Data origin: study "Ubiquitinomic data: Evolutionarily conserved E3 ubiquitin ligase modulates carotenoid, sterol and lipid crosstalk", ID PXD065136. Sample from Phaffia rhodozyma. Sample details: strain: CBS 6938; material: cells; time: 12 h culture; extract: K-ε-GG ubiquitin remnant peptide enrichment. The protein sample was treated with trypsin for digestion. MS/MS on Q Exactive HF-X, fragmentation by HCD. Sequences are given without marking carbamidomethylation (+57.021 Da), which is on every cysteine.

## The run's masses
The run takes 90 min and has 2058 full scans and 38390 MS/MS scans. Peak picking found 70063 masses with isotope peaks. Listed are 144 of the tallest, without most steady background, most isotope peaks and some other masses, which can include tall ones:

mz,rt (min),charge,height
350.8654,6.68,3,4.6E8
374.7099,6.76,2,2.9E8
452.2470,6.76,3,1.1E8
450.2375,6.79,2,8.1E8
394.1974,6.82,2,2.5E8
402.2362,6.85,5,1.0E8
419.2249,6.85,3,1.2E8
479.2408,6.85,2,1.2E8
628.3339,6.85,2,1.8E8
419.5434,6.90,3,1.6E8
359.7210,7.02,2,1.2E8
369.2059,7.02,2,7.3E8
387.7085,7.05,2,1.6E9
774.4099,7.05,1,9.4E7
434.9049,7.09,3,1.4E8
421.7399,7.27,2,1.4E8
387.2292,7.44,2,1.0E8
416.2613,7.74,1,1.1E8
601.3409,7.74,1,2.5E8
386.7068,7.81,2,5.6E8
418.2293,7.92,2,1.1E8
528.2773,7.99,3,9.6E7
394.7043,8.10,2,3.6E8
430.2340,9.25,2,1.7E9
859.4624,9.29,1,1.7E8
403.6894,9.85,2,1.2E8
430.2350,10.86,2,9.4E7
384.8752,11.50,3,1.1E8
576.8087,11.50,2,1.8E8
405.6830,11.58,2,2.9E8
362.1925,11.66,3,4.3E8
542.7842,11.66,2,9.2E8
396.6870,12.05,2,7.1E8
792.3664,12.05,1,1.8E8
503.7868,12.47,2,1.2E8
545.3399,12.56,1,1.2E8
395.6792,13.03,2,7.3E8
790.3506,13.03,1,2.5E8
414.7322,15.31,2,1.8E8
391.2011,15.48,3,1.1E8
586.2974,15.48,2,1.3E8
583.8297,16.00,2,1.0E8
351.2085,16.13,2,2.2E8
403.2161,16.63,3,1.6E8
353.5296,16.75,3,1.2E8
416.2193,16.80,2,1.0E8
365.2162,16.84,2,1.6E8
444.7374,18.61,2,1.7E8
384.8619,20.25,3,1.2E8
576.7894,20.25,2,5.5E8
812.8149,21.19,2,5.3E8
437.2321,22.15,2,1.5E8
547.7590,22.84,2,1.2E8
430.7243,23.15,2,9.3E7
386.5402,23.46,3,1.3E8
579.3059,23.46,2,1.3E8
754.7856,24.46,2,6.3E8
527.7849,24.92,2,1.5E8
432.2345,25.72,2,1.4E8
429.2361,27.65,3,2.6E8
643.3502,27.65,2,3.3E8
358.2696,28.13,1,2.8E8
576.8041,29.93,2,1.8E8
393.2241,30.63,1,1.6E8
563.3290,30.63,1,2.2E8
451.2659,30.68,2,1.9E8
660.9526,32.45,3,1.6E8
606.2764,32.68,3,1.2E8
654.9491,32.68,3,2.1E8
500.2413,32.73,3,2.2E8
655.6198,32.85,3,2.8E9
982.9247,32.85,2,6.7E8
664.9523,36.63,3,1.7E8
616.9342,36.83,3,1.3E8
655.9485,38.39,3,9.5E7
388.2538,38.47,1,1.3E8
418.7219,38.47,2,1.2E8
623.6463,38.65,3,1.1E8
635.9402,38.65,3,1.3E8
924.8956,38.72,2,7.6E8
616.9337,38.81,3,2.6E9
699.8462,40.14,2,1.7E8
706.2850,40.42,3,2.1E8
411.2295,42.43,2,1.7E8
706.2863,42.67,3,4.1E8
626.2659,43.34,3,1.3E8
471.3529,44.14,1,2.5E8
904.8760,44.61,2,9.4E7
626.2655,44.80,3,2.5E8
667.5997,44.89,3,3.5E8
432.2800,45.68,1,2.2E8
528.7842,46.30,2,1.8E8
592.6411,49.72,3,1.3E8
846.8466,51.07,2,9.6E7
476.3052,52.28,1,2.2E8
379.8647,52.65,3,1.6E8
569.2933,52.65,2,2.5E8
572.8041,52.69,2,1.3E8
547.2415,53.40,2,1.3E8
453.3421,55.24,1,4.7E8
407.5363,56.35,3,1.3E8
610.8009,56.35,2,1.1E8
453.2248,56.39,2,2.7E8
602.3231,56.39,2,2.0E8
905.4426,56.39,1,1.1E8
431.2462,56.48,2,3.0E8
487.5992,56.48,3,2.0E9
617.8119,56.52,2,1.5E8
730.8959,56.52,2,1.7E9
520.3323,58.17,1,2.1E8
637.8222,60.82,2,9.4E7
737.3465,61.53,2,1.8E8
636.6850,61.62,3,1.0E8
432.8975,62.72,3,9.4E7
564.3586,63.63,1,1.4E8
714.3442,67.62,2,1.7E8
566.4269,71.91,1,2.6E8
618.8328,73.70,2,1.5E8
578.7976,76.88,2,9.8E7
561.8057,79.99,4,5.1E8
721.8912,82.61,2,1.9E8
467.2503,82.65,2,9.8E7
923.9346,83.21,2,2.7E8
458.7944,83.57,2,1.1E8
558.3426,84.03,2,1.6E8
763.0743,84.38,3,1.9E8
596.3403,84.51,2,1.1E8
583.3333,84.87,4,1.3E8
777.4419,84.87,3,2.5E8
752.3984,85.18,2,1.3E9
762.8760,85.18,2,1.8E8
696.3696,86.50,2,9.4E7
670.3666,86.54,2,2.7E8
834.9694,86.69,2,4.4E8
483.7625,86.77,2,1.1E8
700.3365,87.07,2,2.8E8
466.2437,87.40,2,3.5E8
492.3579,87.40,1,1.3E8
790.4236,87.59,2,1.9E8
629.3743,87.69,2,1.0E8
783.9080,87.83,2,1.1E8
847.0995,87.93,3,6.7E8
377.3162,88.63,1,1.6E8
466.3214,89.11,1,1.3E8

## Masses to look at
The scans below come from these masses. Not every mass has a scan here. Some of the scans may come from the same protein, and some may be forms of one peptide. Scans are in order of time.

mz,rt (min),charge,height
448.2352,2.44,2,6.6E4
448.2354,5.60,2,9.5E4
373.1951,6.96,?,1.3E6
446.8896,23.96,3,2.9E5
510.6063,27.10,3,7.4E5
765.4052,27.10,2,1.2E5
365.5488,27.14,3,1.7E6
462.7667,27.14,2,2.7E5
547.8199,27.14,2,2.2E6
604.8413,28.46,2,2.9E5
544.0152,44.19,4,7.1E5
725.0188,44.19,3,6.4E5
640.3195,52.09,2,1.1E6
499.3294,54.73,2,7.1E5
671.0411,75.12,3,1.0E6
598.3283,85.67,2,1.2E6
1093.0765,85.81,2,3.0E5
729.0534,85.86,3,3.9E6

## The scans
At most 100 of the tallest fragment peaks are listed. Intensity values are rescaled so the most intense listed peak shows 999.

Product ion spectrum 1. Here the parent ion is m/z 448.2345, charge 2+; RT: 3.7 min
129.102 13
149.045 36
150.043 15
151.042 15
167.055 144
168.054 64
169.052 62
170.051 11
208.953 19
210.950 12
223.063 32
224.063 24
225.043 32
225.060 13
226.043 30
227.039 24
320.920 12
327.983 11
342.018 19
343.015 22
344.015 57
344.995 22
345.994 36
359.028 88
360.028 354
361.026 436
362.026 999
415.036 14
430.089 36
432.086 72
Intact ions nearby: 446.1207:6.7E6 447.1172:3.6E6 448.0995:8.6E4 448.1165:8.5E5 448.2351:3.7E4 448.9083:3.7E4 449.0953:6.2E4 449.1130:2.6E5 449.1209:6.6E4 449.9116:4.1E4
Putative peptide: RAEQYTK
Probability: 60%
Protein: 60s ribosomal protein l7 (A0A0F7SQN3, Phaffia rhodozyma), if the peptide is right
Peak labels: 129.102 (y1-H2O)

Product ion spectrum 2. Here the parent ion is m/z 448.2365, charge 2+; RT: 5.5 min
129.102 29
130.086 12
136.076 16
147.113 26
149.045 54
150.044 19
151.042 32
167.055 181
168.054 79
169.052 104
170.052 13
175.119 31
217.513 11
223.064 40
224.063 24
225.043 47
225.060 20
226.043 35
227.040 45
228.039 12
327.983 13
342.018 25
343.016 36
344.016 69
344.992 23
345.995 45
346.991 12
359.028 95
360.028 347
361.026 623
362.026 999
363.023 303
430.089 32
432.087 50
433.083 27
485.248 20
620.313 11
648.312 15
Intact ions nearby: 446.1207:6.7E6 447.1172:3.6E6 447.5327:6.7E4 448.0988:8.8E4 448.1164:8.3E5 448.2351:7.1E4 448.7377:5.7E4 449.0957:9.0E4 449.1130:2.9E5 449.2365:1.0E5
Putative peptide: RAEQYTK
Probability: 90%
Protein: 60s ribosomal protein l7 (A0A0F7SQN3, Phaffia rhodozyma)
Peak labels: 129.102 (y1-H2O) | 147.113 (y1) | 485.248 (b4) | 136.076 (imm. Y) | 648.312 (b5) | 130.086 (y1-NH3) | 620.313 (a5)

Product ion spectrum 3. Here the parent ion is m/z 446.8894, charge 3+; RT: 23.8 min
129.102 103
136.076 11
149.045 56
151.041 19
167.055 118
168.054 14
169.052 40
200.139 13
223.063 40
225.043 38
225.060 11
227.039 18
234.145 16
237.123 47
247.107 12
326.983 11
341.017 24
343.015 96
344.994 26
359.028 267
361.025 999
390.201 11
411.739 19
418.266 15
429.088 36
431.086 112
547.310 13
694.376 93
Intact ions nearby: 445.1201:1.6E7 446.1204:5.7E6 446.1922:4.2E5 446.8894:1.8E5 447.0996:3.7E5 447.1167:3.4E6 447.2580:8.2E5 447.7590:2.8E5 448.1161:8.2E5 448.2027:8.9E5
Putative peptide: EYATAEKEEIR
Probability: 60%
Protein: 60s ribosomal protein l7 (A0A0F7SQN3, Phaffia rhodozyma), if the peptide is right
Peak labels: 136.076 (imm. Y)

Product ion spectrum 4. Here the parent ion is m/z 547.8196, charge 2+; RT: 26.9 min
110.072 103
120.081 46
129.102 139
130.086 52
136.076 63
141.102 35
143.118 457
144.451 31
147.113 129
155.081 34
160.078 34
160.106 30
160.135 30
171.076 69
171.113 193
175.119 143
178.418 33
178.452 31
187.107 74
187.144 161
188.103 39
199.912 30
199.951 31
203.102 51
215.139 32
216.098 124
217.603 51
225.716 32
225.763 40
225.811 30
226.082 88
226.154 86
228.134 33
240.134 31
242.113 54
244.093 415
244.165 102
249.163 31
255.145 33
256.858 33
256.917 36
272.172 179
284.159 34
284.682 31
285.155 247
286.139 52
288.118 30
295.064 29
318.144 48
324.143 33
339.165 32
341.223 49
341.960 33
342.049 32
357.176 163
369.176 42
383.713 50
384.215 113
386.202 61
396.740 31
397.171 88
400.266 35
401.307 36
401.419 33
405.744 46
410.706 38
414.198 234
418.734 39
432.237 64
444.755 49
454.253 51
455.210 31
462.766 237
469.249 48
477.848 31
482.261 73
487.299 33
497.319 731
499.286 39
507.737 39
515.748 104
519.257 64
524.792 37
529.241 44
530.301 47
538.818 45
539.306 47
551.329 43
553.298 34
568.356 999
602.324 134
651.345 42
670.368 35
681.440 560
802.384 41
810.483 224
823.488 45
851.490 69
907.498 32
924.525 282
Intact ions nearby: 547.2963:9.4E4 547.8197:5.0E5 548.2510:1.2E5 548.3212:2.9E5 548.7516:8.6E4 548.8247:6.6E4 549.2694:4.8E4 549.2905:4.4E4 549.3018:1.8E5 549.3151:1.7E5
Putative peptide: GINEIAPKPR
Probability: 99%
Protein: 60s ribosomal protein l7 (A0A0F7SQN3, Phaffia rhodozyma)
Peak labels: 568.356 (y5) | 497.319 (y4) | 681.440 (y6) | 143.118 (a2) | 244.093 (int NE) | 924.525 (y8) | 285.155 (b3) | 462.766 (y8++) | 414.198 (b4) | 810.483 (y7) | 171.113 (b2) | 272.172 (y2) | 357.176 (int INE) | 175.119 (y1) | 216.098 (int NE-CO) | 226.082 (int NE-H2O) | 397.171 (b4-NH3) | 226.154 (int PK) | 386.202 (a4) | 454.253 (y8-NH3++) | 341.223 (y6++) | 539.306 (precursor-NH3++) | 405.744 (y7++) | 538.818 (precursor-H2O++) | 551.329 (y5-NH3) | 400.266 (y3) | 228.134 (int IN) | 255.145 (y2-NH3) | 907.498 (y8-NH3) | 339.165 (int INE-H2O) | 396.740 (y7-H2O++) | 284.682 (y5++)

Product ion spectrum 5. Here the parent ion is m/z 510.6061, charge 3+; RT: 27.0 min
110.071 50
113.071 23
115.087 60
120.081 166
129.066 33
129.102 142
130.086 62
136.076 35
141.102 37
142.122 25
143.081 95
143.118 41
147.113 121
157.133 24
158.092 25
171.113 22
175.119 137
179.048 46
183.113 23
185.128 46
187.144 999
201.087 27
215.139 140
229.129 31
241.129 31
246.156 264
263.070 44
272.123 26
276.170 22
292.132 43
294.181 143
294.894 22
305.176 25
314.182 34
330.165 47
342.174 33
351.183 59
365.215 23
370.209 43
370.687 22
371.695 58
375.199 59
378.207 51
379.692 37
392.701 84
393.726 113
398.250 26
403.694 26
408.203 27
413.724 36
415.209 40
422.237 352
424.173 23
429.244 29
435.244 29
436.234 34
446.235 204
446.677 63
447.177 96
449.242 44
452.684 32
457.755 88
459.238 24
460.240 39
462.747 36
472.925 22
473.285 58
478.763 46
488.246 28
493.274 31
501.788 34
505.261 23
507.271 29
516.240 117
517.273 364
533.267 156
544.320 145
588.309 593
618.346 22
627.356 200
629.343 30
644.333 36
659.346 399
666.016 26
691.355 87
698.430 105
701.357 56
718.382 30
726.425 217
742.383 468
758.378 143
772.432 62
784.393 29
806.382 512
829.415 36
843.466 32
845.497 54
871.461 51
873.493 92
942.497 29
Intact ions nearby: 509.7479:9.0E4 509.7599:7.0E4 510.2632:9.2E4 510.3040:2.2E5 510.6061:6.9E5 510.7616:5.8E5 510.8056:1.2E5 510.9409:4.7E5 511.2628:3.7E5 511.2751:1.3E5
Putative peptide: TREEK(+114.04)LAAAAEAR
Probability: 99%
Protein: 60s ribosomal protein l7 (A0A0F7SQN3, Phaffia rhodozyma)
Peak labels: 588.309 (y6) | 659.346 (y7) | 517.273 (y5) | 246.156 (y2) | 446.235 (y4) | 758.378 (b5) | 175.119 (y1) | 516.240 (b4) | 772.432 (y8) | 375.199 (y3) | 871.461 (b6) | 378.207 (y8-NH3++) | 379.692 (b5++) | 462.747 (b7-H2O++) | 436.234 (b6++) | 843.466 (a6) | 229.129 (y2-NH3) | 241.129 (b2-NH3) | 942.497 (b7) | 507.271 (b8++) | 488.246 (a4) | 272.123 (int AAE) | 158.092 (y1-NH3) | 370.687 (b5-H2O++)
Apparently also in the isolation window: RLQTQVFK, charge 2, m/z 510.30; its peaks: 147.113 (y1) | 294.181 (y2) | 398.250 (b3) | 627.356 (b5) | 726.425 (b6) | 873.493 (b7)

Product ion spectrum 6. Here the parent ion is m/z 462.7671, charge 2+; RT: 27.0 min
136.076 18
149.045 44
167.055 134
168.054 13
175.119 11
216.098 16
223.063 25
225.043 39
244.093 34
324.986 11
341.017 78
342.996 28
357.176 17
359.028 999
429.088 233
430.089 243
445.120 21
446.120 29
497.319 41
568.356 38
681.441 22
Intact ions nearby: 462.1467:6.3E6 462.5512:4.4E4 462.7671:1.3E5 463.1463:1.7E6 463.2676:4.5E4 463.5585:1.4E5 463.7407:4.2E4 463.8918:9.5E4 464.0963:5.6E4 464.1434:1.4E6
Against scan 4, the neutral mass is about 170.11 Da lighter. The two peak together, so the shorter may have broken off the longer in the ion source. Shared peaks include scan 4's y1, y4, y5 and y6. Shifted by that mass: scan 4's b4 to 244.093 (b2 here).
Putative peptide: NEIAPKPR
Probability: 80%
Protein: 60s ribosomal protein l7 (A0A0F7SQN3, Phaffia rhodozyma), if the peptide is right
Peak labels: 497.319 (y4) | 568.356 (y5) | 244.093 (b2) | 681.441 (y6) | 357.176 (b3) | 216.098 (a2) | 175.119 (y1)

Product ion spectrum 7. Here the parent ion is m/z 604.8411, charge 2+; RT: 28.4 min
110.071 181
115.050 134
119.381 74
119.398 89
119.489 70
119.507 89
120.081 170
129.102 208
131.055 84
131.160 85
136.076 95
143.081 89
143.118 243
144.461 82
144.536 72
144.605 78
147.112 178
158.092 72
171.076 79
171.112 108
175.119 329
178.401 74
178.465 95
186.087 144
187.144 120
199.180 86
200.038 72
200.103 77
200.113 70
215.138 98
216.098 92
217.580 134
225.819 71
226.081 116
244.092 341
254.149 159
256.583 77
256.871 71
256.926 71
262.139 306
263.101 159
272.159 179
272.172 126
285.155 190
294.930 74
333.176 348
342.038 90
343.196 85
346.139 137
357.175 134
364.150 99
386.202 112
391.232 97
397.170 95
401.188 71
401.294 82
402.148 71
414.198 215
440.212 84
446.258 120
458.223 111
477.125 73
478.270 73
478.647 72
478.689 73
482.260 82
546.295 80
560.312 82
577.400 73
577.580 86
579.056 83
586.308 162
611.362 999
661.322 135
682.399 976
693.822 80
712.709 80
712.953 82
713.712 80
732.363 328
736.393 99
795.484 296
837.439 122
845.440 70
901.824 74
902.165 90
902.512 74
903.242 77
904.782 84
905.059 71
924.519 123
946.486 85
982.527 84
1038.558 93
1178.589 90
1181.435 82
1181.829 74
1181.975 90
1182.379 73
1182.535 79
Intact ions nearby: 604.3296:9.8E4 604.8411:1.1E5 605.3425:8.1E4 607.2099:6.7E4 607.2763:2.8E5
Against scan 4, this peptide measures about 114.04 Da heavier. The peaks in common include scan 4's b2, b3, b4, y1 and y2. Shifted by that mass: that scan's y4 to 611.362, y5 to 682.399, y6 to 795.484, y7 to 924.519.
Putative peptide: GINEIAPK(+114.04)PR
Probability: 99%
Protein: 60s ribosomal protein l7 (A0A0F7SQN3, Phaffia rhodozyma)
Peak labels: 611.362 (y4) | 682.399 (y5) | 175.119 (y1) | 795.484 (y6) | 143.118 (a2) | 414.198 (b4) | 285.155 (b3) | 357.175 (int INE) | 272.172 (y2) | 924.519 (y7) | 386.202 (a4) | 171.112 (b2) | 397.170 (b4-NH3) | 158.092 (y1-NH3)

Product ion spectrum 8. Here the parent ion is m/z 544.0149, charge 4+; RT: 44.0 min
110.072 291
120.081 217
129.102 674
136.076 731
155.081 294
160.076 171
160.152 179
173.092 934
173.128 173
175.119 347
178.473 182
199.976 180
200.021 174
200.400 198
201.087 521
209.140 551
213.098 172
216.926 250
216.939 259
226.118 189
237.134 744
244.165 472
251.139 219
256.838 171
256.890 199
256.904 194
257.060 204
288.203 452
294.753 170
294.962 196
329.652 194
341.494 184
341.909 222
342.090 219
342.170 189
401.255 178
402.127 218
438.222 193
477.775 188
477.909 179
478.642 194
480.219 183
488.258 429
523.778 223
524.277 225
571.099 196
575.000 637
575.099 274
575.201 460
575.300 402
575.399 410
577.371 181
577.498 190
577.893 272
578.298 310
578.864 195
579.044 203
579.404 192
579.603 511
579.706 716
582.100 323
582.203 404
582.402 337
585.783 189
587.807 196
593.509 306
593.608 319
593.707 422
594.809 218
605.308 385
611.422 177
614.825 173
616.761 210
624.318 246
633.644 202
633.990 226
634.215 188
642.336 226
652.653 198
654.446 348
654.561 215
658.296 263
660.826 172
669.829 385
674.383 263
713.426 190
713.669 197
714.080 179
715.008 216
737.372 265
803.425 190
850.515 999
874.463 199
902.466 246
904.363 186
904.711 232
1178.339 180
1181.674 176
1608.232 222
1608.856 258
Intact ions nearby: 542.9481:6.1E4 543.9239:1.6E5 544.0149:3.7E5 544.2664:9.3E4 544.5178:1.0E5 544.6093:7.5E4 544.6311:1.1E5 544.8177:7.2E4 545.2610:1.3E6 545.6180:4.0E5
Putative peptide: AEQYTK(+114.04)EYATAEKEEIR
Probability: 99%
Protein: 60s ribosomal protein l7 (A0A0F7SQN3, Phaffia rhodozyma)
Peak labels: 173.092 (a2) | 136.076 (imm. Y) | 201.087 (b2) | 288.203 (y2) | 488.258 (y8++) | 605.308 (y10++) | 669.829 (y11++) | 175.119 (y1) | 674.383 (y5) | 524.277 (y9++ isotope) | 523.778 (y9++) | 874.463 (y7) | 803.425 (y6) | 660.826 (y11-H2O++)

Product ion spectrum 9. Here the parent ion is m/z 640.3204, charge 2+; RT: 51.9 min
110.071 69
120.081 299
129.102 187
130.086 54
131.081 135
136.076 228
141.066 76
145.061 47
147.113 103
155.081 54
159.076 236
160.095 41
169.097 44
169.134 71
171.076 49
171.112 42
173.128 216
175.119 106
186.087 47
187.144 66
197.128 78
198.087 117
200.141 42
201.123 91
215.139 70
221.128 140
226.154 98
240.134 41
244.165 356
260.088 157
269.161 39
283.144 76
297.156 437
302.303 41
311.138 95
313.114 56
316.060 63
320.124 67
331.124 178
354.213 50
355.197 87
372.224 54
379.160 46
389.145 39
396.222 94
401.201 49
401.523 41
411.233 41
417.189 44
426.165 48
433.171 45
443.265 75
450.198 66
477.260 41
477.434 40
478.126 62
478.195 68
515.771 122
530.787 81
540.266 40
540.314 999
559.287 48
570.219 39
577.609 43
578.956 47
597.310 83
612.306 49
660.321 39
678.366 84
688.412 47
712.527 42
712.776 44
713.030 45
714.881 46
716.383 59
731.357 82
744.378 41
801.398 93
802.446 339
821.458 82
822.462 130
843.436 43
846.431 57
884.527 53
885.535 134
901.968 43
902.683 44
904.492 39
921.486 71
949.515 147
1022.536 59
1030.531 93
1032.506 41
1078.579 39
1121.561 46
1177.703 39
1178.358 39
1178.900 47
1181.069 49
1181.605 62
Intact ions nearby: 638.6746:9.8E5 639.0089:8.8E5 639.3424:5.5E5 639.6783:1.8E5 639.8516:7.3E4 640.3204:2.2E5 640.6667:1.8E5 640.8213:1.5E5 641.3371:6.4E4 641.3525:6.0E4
Putative peptide: ASGDFYVPAQPK
Probability: 99%
Protein: 60s ribosomal protein l7 (A0A0F7SQN3, Phaffia rhodozyma)
Peak labels: 540.314 (y5) | 297.156 (int PAQ) | 244.165 (y2) | 802.446 (y7) | 120.081 (imm. F) | 159.076 (b2) | 136.076 (imm. Y) | 129.102 (y1-H2O) | 331.124 (b4) | 260.088 (int SGD) | 949.515 (y8) | 131.081 (a2) | 198.087 (b3-H2O) | 147.113 (y1) | 226.154 (y2-H2O) | 396.222 (int VPAQ) | 355.197 (y3-NH3) | 141.066 (b2-H2O) | 443.265 (y4) | 478.195 (b5) | 320.124 (int GDF) | 450.198 (a5) | 313.114 (b4-H2O) | 130.086 (y1-NH3) | 372.224 (y3) | 354.213 (y3-H2O) | 426.165 (int DFY) | 1121.561 (y10)

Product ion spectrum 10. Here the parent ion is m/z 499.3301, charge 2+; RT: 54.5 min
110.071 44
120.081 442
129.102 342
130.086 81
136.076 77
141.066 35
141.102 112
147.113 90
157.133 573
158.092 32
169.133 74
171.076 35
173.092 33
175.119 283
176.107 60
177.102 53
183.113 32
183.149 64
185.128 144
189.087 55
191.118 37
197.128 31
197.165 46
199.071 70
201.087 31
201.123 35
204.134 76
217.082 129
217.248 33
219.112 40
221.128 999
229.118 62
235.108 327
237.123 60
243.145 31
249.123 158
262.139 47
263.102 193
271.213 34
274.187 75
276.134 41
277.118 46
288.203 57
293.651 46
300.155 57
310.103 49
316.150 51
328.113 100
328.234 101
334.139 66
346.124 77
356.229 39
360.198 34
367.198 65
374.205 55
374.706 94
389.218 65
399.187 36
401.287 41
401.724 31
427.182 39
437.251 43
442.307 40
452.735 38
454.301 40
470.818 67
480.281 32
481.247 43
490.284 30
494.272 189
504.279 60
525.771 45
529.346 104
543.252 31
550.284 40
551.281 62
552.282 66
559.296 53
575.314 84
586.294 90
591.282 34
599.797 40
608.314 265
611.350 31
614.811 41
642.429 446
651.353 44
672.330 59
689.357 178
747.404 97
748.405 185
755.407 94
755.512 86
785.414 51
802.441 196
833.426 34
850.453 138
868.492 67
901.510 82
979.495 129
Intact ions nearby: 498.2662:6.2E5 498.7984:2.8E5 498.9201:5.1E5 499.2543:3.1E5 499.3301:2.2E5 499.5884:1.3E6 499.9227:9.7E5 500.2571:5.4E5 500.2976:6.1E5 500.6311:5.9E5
Putative peptide: K(+114.04)ILQLLR
Probability: 90%
Protein: 60s ribosomal protein l7 (A0A0F7SQN3, Phaffia rhodozyma)
Peak labels: 642.429 (y5) | 175.119 (y1) | 529.346 (y4) | 328.234 (a2) | 755.512 (y6) | 288.203 (y2) | 401.287 (y3) | 356.229 (b2) | 158.092 (y1-NH3)
Apparently also in the isolation window: KLFQLYGK, charge 2, m/z 498.80; its peaks: 147.113 (y1) | 204.134 (y2) | 367.198 (y3) | 480.281 (y4) | 755.407 (y6) | 868.492 (y7)

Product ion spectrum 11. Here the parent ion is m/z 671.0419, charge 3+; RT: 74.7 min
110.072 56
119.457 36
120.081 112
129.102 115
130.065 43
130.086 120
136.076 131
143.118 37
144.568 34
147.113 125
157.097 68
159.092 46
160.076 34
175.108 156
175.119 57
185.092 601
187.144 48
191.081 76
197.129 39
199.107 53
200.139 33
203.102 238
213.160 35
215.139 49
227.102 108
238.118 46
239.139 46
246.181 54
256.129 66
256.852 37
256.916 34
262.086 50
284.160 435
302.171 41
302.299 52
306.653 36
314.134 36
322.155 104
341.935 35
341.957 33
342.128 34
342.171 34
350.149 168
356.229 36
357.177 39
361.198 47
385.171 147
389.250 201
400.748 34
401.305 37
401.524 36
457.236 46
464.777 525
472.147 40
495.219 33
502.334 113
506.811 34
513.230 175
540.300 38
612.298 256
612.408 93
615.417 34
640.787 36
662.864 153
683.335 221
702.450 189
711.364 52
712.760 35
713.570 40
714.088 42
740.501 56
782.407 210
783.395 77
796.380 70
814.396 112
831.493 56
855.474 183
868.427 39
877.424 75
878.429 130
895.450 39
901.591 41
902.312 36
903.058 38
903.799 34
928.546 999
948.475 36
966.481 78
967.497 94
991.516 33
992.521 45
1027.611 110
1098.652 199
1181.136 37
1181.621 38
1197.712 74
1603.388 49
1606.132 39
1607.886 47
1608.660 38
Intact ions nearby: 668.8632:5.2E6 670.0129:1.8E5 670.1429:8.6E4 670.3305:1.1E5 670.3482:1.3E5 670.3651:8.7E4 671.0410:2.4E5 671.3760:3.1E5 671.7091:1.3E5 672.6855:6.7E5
Putative peptide: TTVPSAEQVAVPESLLK(+114.04)K
Probability: 99%
Protein: 60s ribosomal protein l7 (A0A0F7SQN3, Phaffia rhodozyma)
Peak labels: 928.546 (y7) | 185.092 (b2-H2O) | 464.777 (y7++) | 284.160 (b3-H2O) | 612.298 (int PSAEQV) | 203.102 (b2) | 389.250 (y2) | 1098.652 (y9) | 702.450 (y5) | 855.474 (y15++) | 513.230 (int PSAEQ) | 175.108 (a2) | 385.171 (int PSAE) | 147.113 (y1) | 130.086 (y1-NH3) | 129.102 (y1-H2O) | 502.334 (y3) | 814.396 (b8) | 1027.611 (y8) | 227.102 (int PE) | 966.481 (b10-H2O) | 1197.712 (y10) | 796.380 (b8-H2O) | 256.129 (int PSA) | 831.493 (y6) | 199.107 (int PE-CO) | 238.118 (int PSA-H2O) | 302.171 (b3) | 357.177 (int EQV) | 197.129 (int VP) | 895.450 (b9-H2O) | 540.300 (int PESLL) | 356.229 (int LK(+114.04)) | 314.134 (int PES) | 615.417 (y4)

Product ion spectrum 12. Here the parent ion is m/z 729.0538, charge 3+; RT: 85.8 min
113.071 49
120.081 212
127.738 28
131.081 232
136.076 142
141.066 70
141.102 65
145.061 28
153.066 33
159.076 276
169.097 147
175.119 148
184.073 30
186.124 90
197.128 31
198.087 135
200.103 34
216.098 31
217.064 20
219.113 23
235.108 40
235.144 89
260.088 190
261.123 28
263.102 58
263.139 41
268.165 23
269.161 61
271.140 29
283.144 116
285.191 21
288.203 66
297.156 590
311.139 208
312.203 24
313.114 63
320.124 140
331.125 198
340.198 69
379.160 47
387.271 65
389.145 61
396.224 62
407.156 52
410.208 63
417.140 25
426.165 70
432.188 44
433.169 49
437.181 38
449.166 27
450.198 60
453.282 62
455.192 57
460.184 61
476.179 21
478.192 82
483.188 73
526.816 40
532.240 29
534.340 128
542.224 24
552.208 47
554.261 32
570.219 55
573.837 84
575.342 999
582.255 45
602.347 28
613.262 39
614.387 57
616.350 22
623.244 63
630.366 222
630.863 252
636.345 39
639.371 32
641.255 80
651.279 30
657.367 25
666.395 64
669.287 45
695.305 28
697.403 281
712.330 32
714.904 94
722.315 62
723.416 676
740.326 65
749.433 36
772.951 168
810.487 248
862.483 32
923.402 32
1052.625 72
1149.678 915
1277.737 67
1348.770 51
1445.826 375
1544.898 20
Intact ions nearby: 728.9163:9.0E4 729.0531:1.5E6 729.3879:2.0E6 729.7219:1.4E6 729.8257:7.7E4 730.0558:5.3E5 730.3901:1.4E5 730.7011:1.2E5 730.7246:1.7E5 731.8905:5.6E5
Compared with scan 9, this peptide measures about 905.51 Da heavier. Recurring here: that scan's b2, b4 and b5. Moved by the same mass: that scan's y1 to 1052.625 (y7 here), y2 to 1149.678 (y8 here), y3 to 1277.737 (y9 here), y4 to 1348.770 (y10 here), y5 to 1445.826 (y11 here).
Putative peptide: ASGDFYVPAQPK(+114.04)IYFVIR
Probability: 99%
Protein: 60s ribosomal protein l7 (A0A0F7SQN3, Phaffia rhodozyma)
Peak labels: 575.342 (y8++) | 1149.678 (y8) | 723.416 (y11++) | 297.156 (int PAQ) | 1445.826 (y11) | 697.403 (y5) | 159.076 (b2) | 630.863 (y9-NH3++) | 810.487 (y6) | 131.081 (a2) | 120.081 (imm. F) | 311.139 (int FY) | 331.125 (b4) | 260.088 (int SGD) | 772.951 (y12++) | 175.119 (y1) | 169.097 (int PA) | 136.076 (imm. Y) | 320.124 (int GDF) | 198.087 (b3-H2O) | 534.340 (y4) | 283.144 (int FY-CO) | 714.904 (y11-NH3++) | 235.144 (int YV-CO) | 478.192 (b5) | 641.255 (b6) | 483.188 (int GDFY) | 1052.625 (y7) | 426.165 (int DFY) | 141.066 (b2-H2O) | 340.198 (int PK(+114.04)) | 1277.737 (y9) | 288.203 (y2) | 141.102 (int PA-CO) | 387.271 (y3) | 740.326 (b7) | 313.114 (b4-H2O) | 623.244 (b6-H2O) | 410.208 (int FYV) | 396.224 (int VPAQ) | 453.282 (int PK(+114.04)I) | 722.315 (b7-H2O) | 460.184 (b5-H2O) | 450.198 (a5) | 263.102 (int DF) | 407.156 (int SGDF) | 1348.770 (y10) | 263.139 (int YV) | 526.816 (y7++) | 235.108 (int DF-CO) | 636.345 (int PAQPK(+114.04)) | 613.262 (a6) | 749.433 (int PAQPK(+114.04)I) | 200.103 (int AQ) | 862.483 (int PK(+114.04)IYFV) | 712.330 (a7) | 639.371 (y9++) | 197.128 (int VP) | 216.098 (b3) | 145.061 (int SG) | 312.203 (int PK(+114.04)-CO) | 268.165 (int VPA) | 1544.898 (y12)

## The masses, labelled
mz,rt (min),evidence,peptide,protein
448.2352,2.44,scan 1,RAEQYTK (uncertain),"60s ribosomal protein l7 (A0A0F7SQN3), if the peptide is right"
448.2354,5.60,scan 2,RAEQYTK,60s ribosomal protein l7 (A0A0F7SQN3)
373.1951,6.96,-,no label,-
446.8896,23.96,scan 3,EYATAEKEEIR (uncertain),"60s ribosomal protein l7 (A0A0F7SQN3), if the peptide is right"
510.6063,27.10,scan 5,TREEK(+114.04)LAAAAEAR,60s ribosomal protein l7 (A0A0F7SQN3)
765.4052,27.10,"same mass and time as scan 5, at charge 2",TREEK(+114.04)LAAAAEAR,60s ribosomal protein l7 (A0A0F7SQN3)
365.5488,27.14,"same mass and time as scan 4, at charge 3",GINEIAPKPR,60s ribosomal protein l7 (A0A0F7SQN3)
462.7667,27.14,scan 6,NEIAPKPR (uncertain),"60s ribosomal protein l7 (A0A0F7SQN3), if the peptide is right"
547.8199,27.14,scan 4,GINEIAPKPR,60s ribosomal protein l7 (A0A0F7SQN3)
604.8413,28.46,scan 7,GINEIAPK(+114.04)PR,60s ribosomal protein l7 (A0A0F7SQN3)
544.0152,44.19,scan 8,AEQYTK(+114.04)EYATAEKEEIR,60s ribosomal protein l7 (A0A0F7SQN3)
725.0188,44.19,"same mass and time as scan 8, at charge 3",AEQYTK(+114.04)EYATAEKEEIR,60s ribosomal protein l7 (A0A0F7SQN3)
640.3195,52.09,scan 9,ASGDFYVPAQPK,60s ribosomal protein l7 (A0A0F7SQN3)
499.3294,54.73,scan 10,K(+114.04)ILQLLR,60s ribosomal protein l7 (A0A0F7SQN3)
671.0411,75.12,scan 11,TTVPSAEQVAVPESLLK(+114.04)K,60s ribosomal protein l7 (A0A0F7SQN3)
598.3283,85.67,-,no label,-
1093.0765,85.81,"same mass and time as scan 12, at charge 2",ASGDFYVPAQPK(+114.04)IYFVIR,60s ribosomal protein l7 (A0A0F7SQN3)
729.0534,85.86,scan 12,ASGDFYVPAQPK(+114.04)IYFVIR,60s ribosomal protein l7 (A0A0F7SQN3)

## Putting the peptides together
- Scans 2, 4, 5, 7, 8, 9, 10, 11 and 12: 8 peptides of 60s ribosomal protein l7 (A0A0F7SQN3, Phaffia rhodozyma). These scans cover residues 5-22, 29-41, 54-71, 78-95 and 98-114 of its 250 residues. Scans 1, 3 and 6 may belong here too.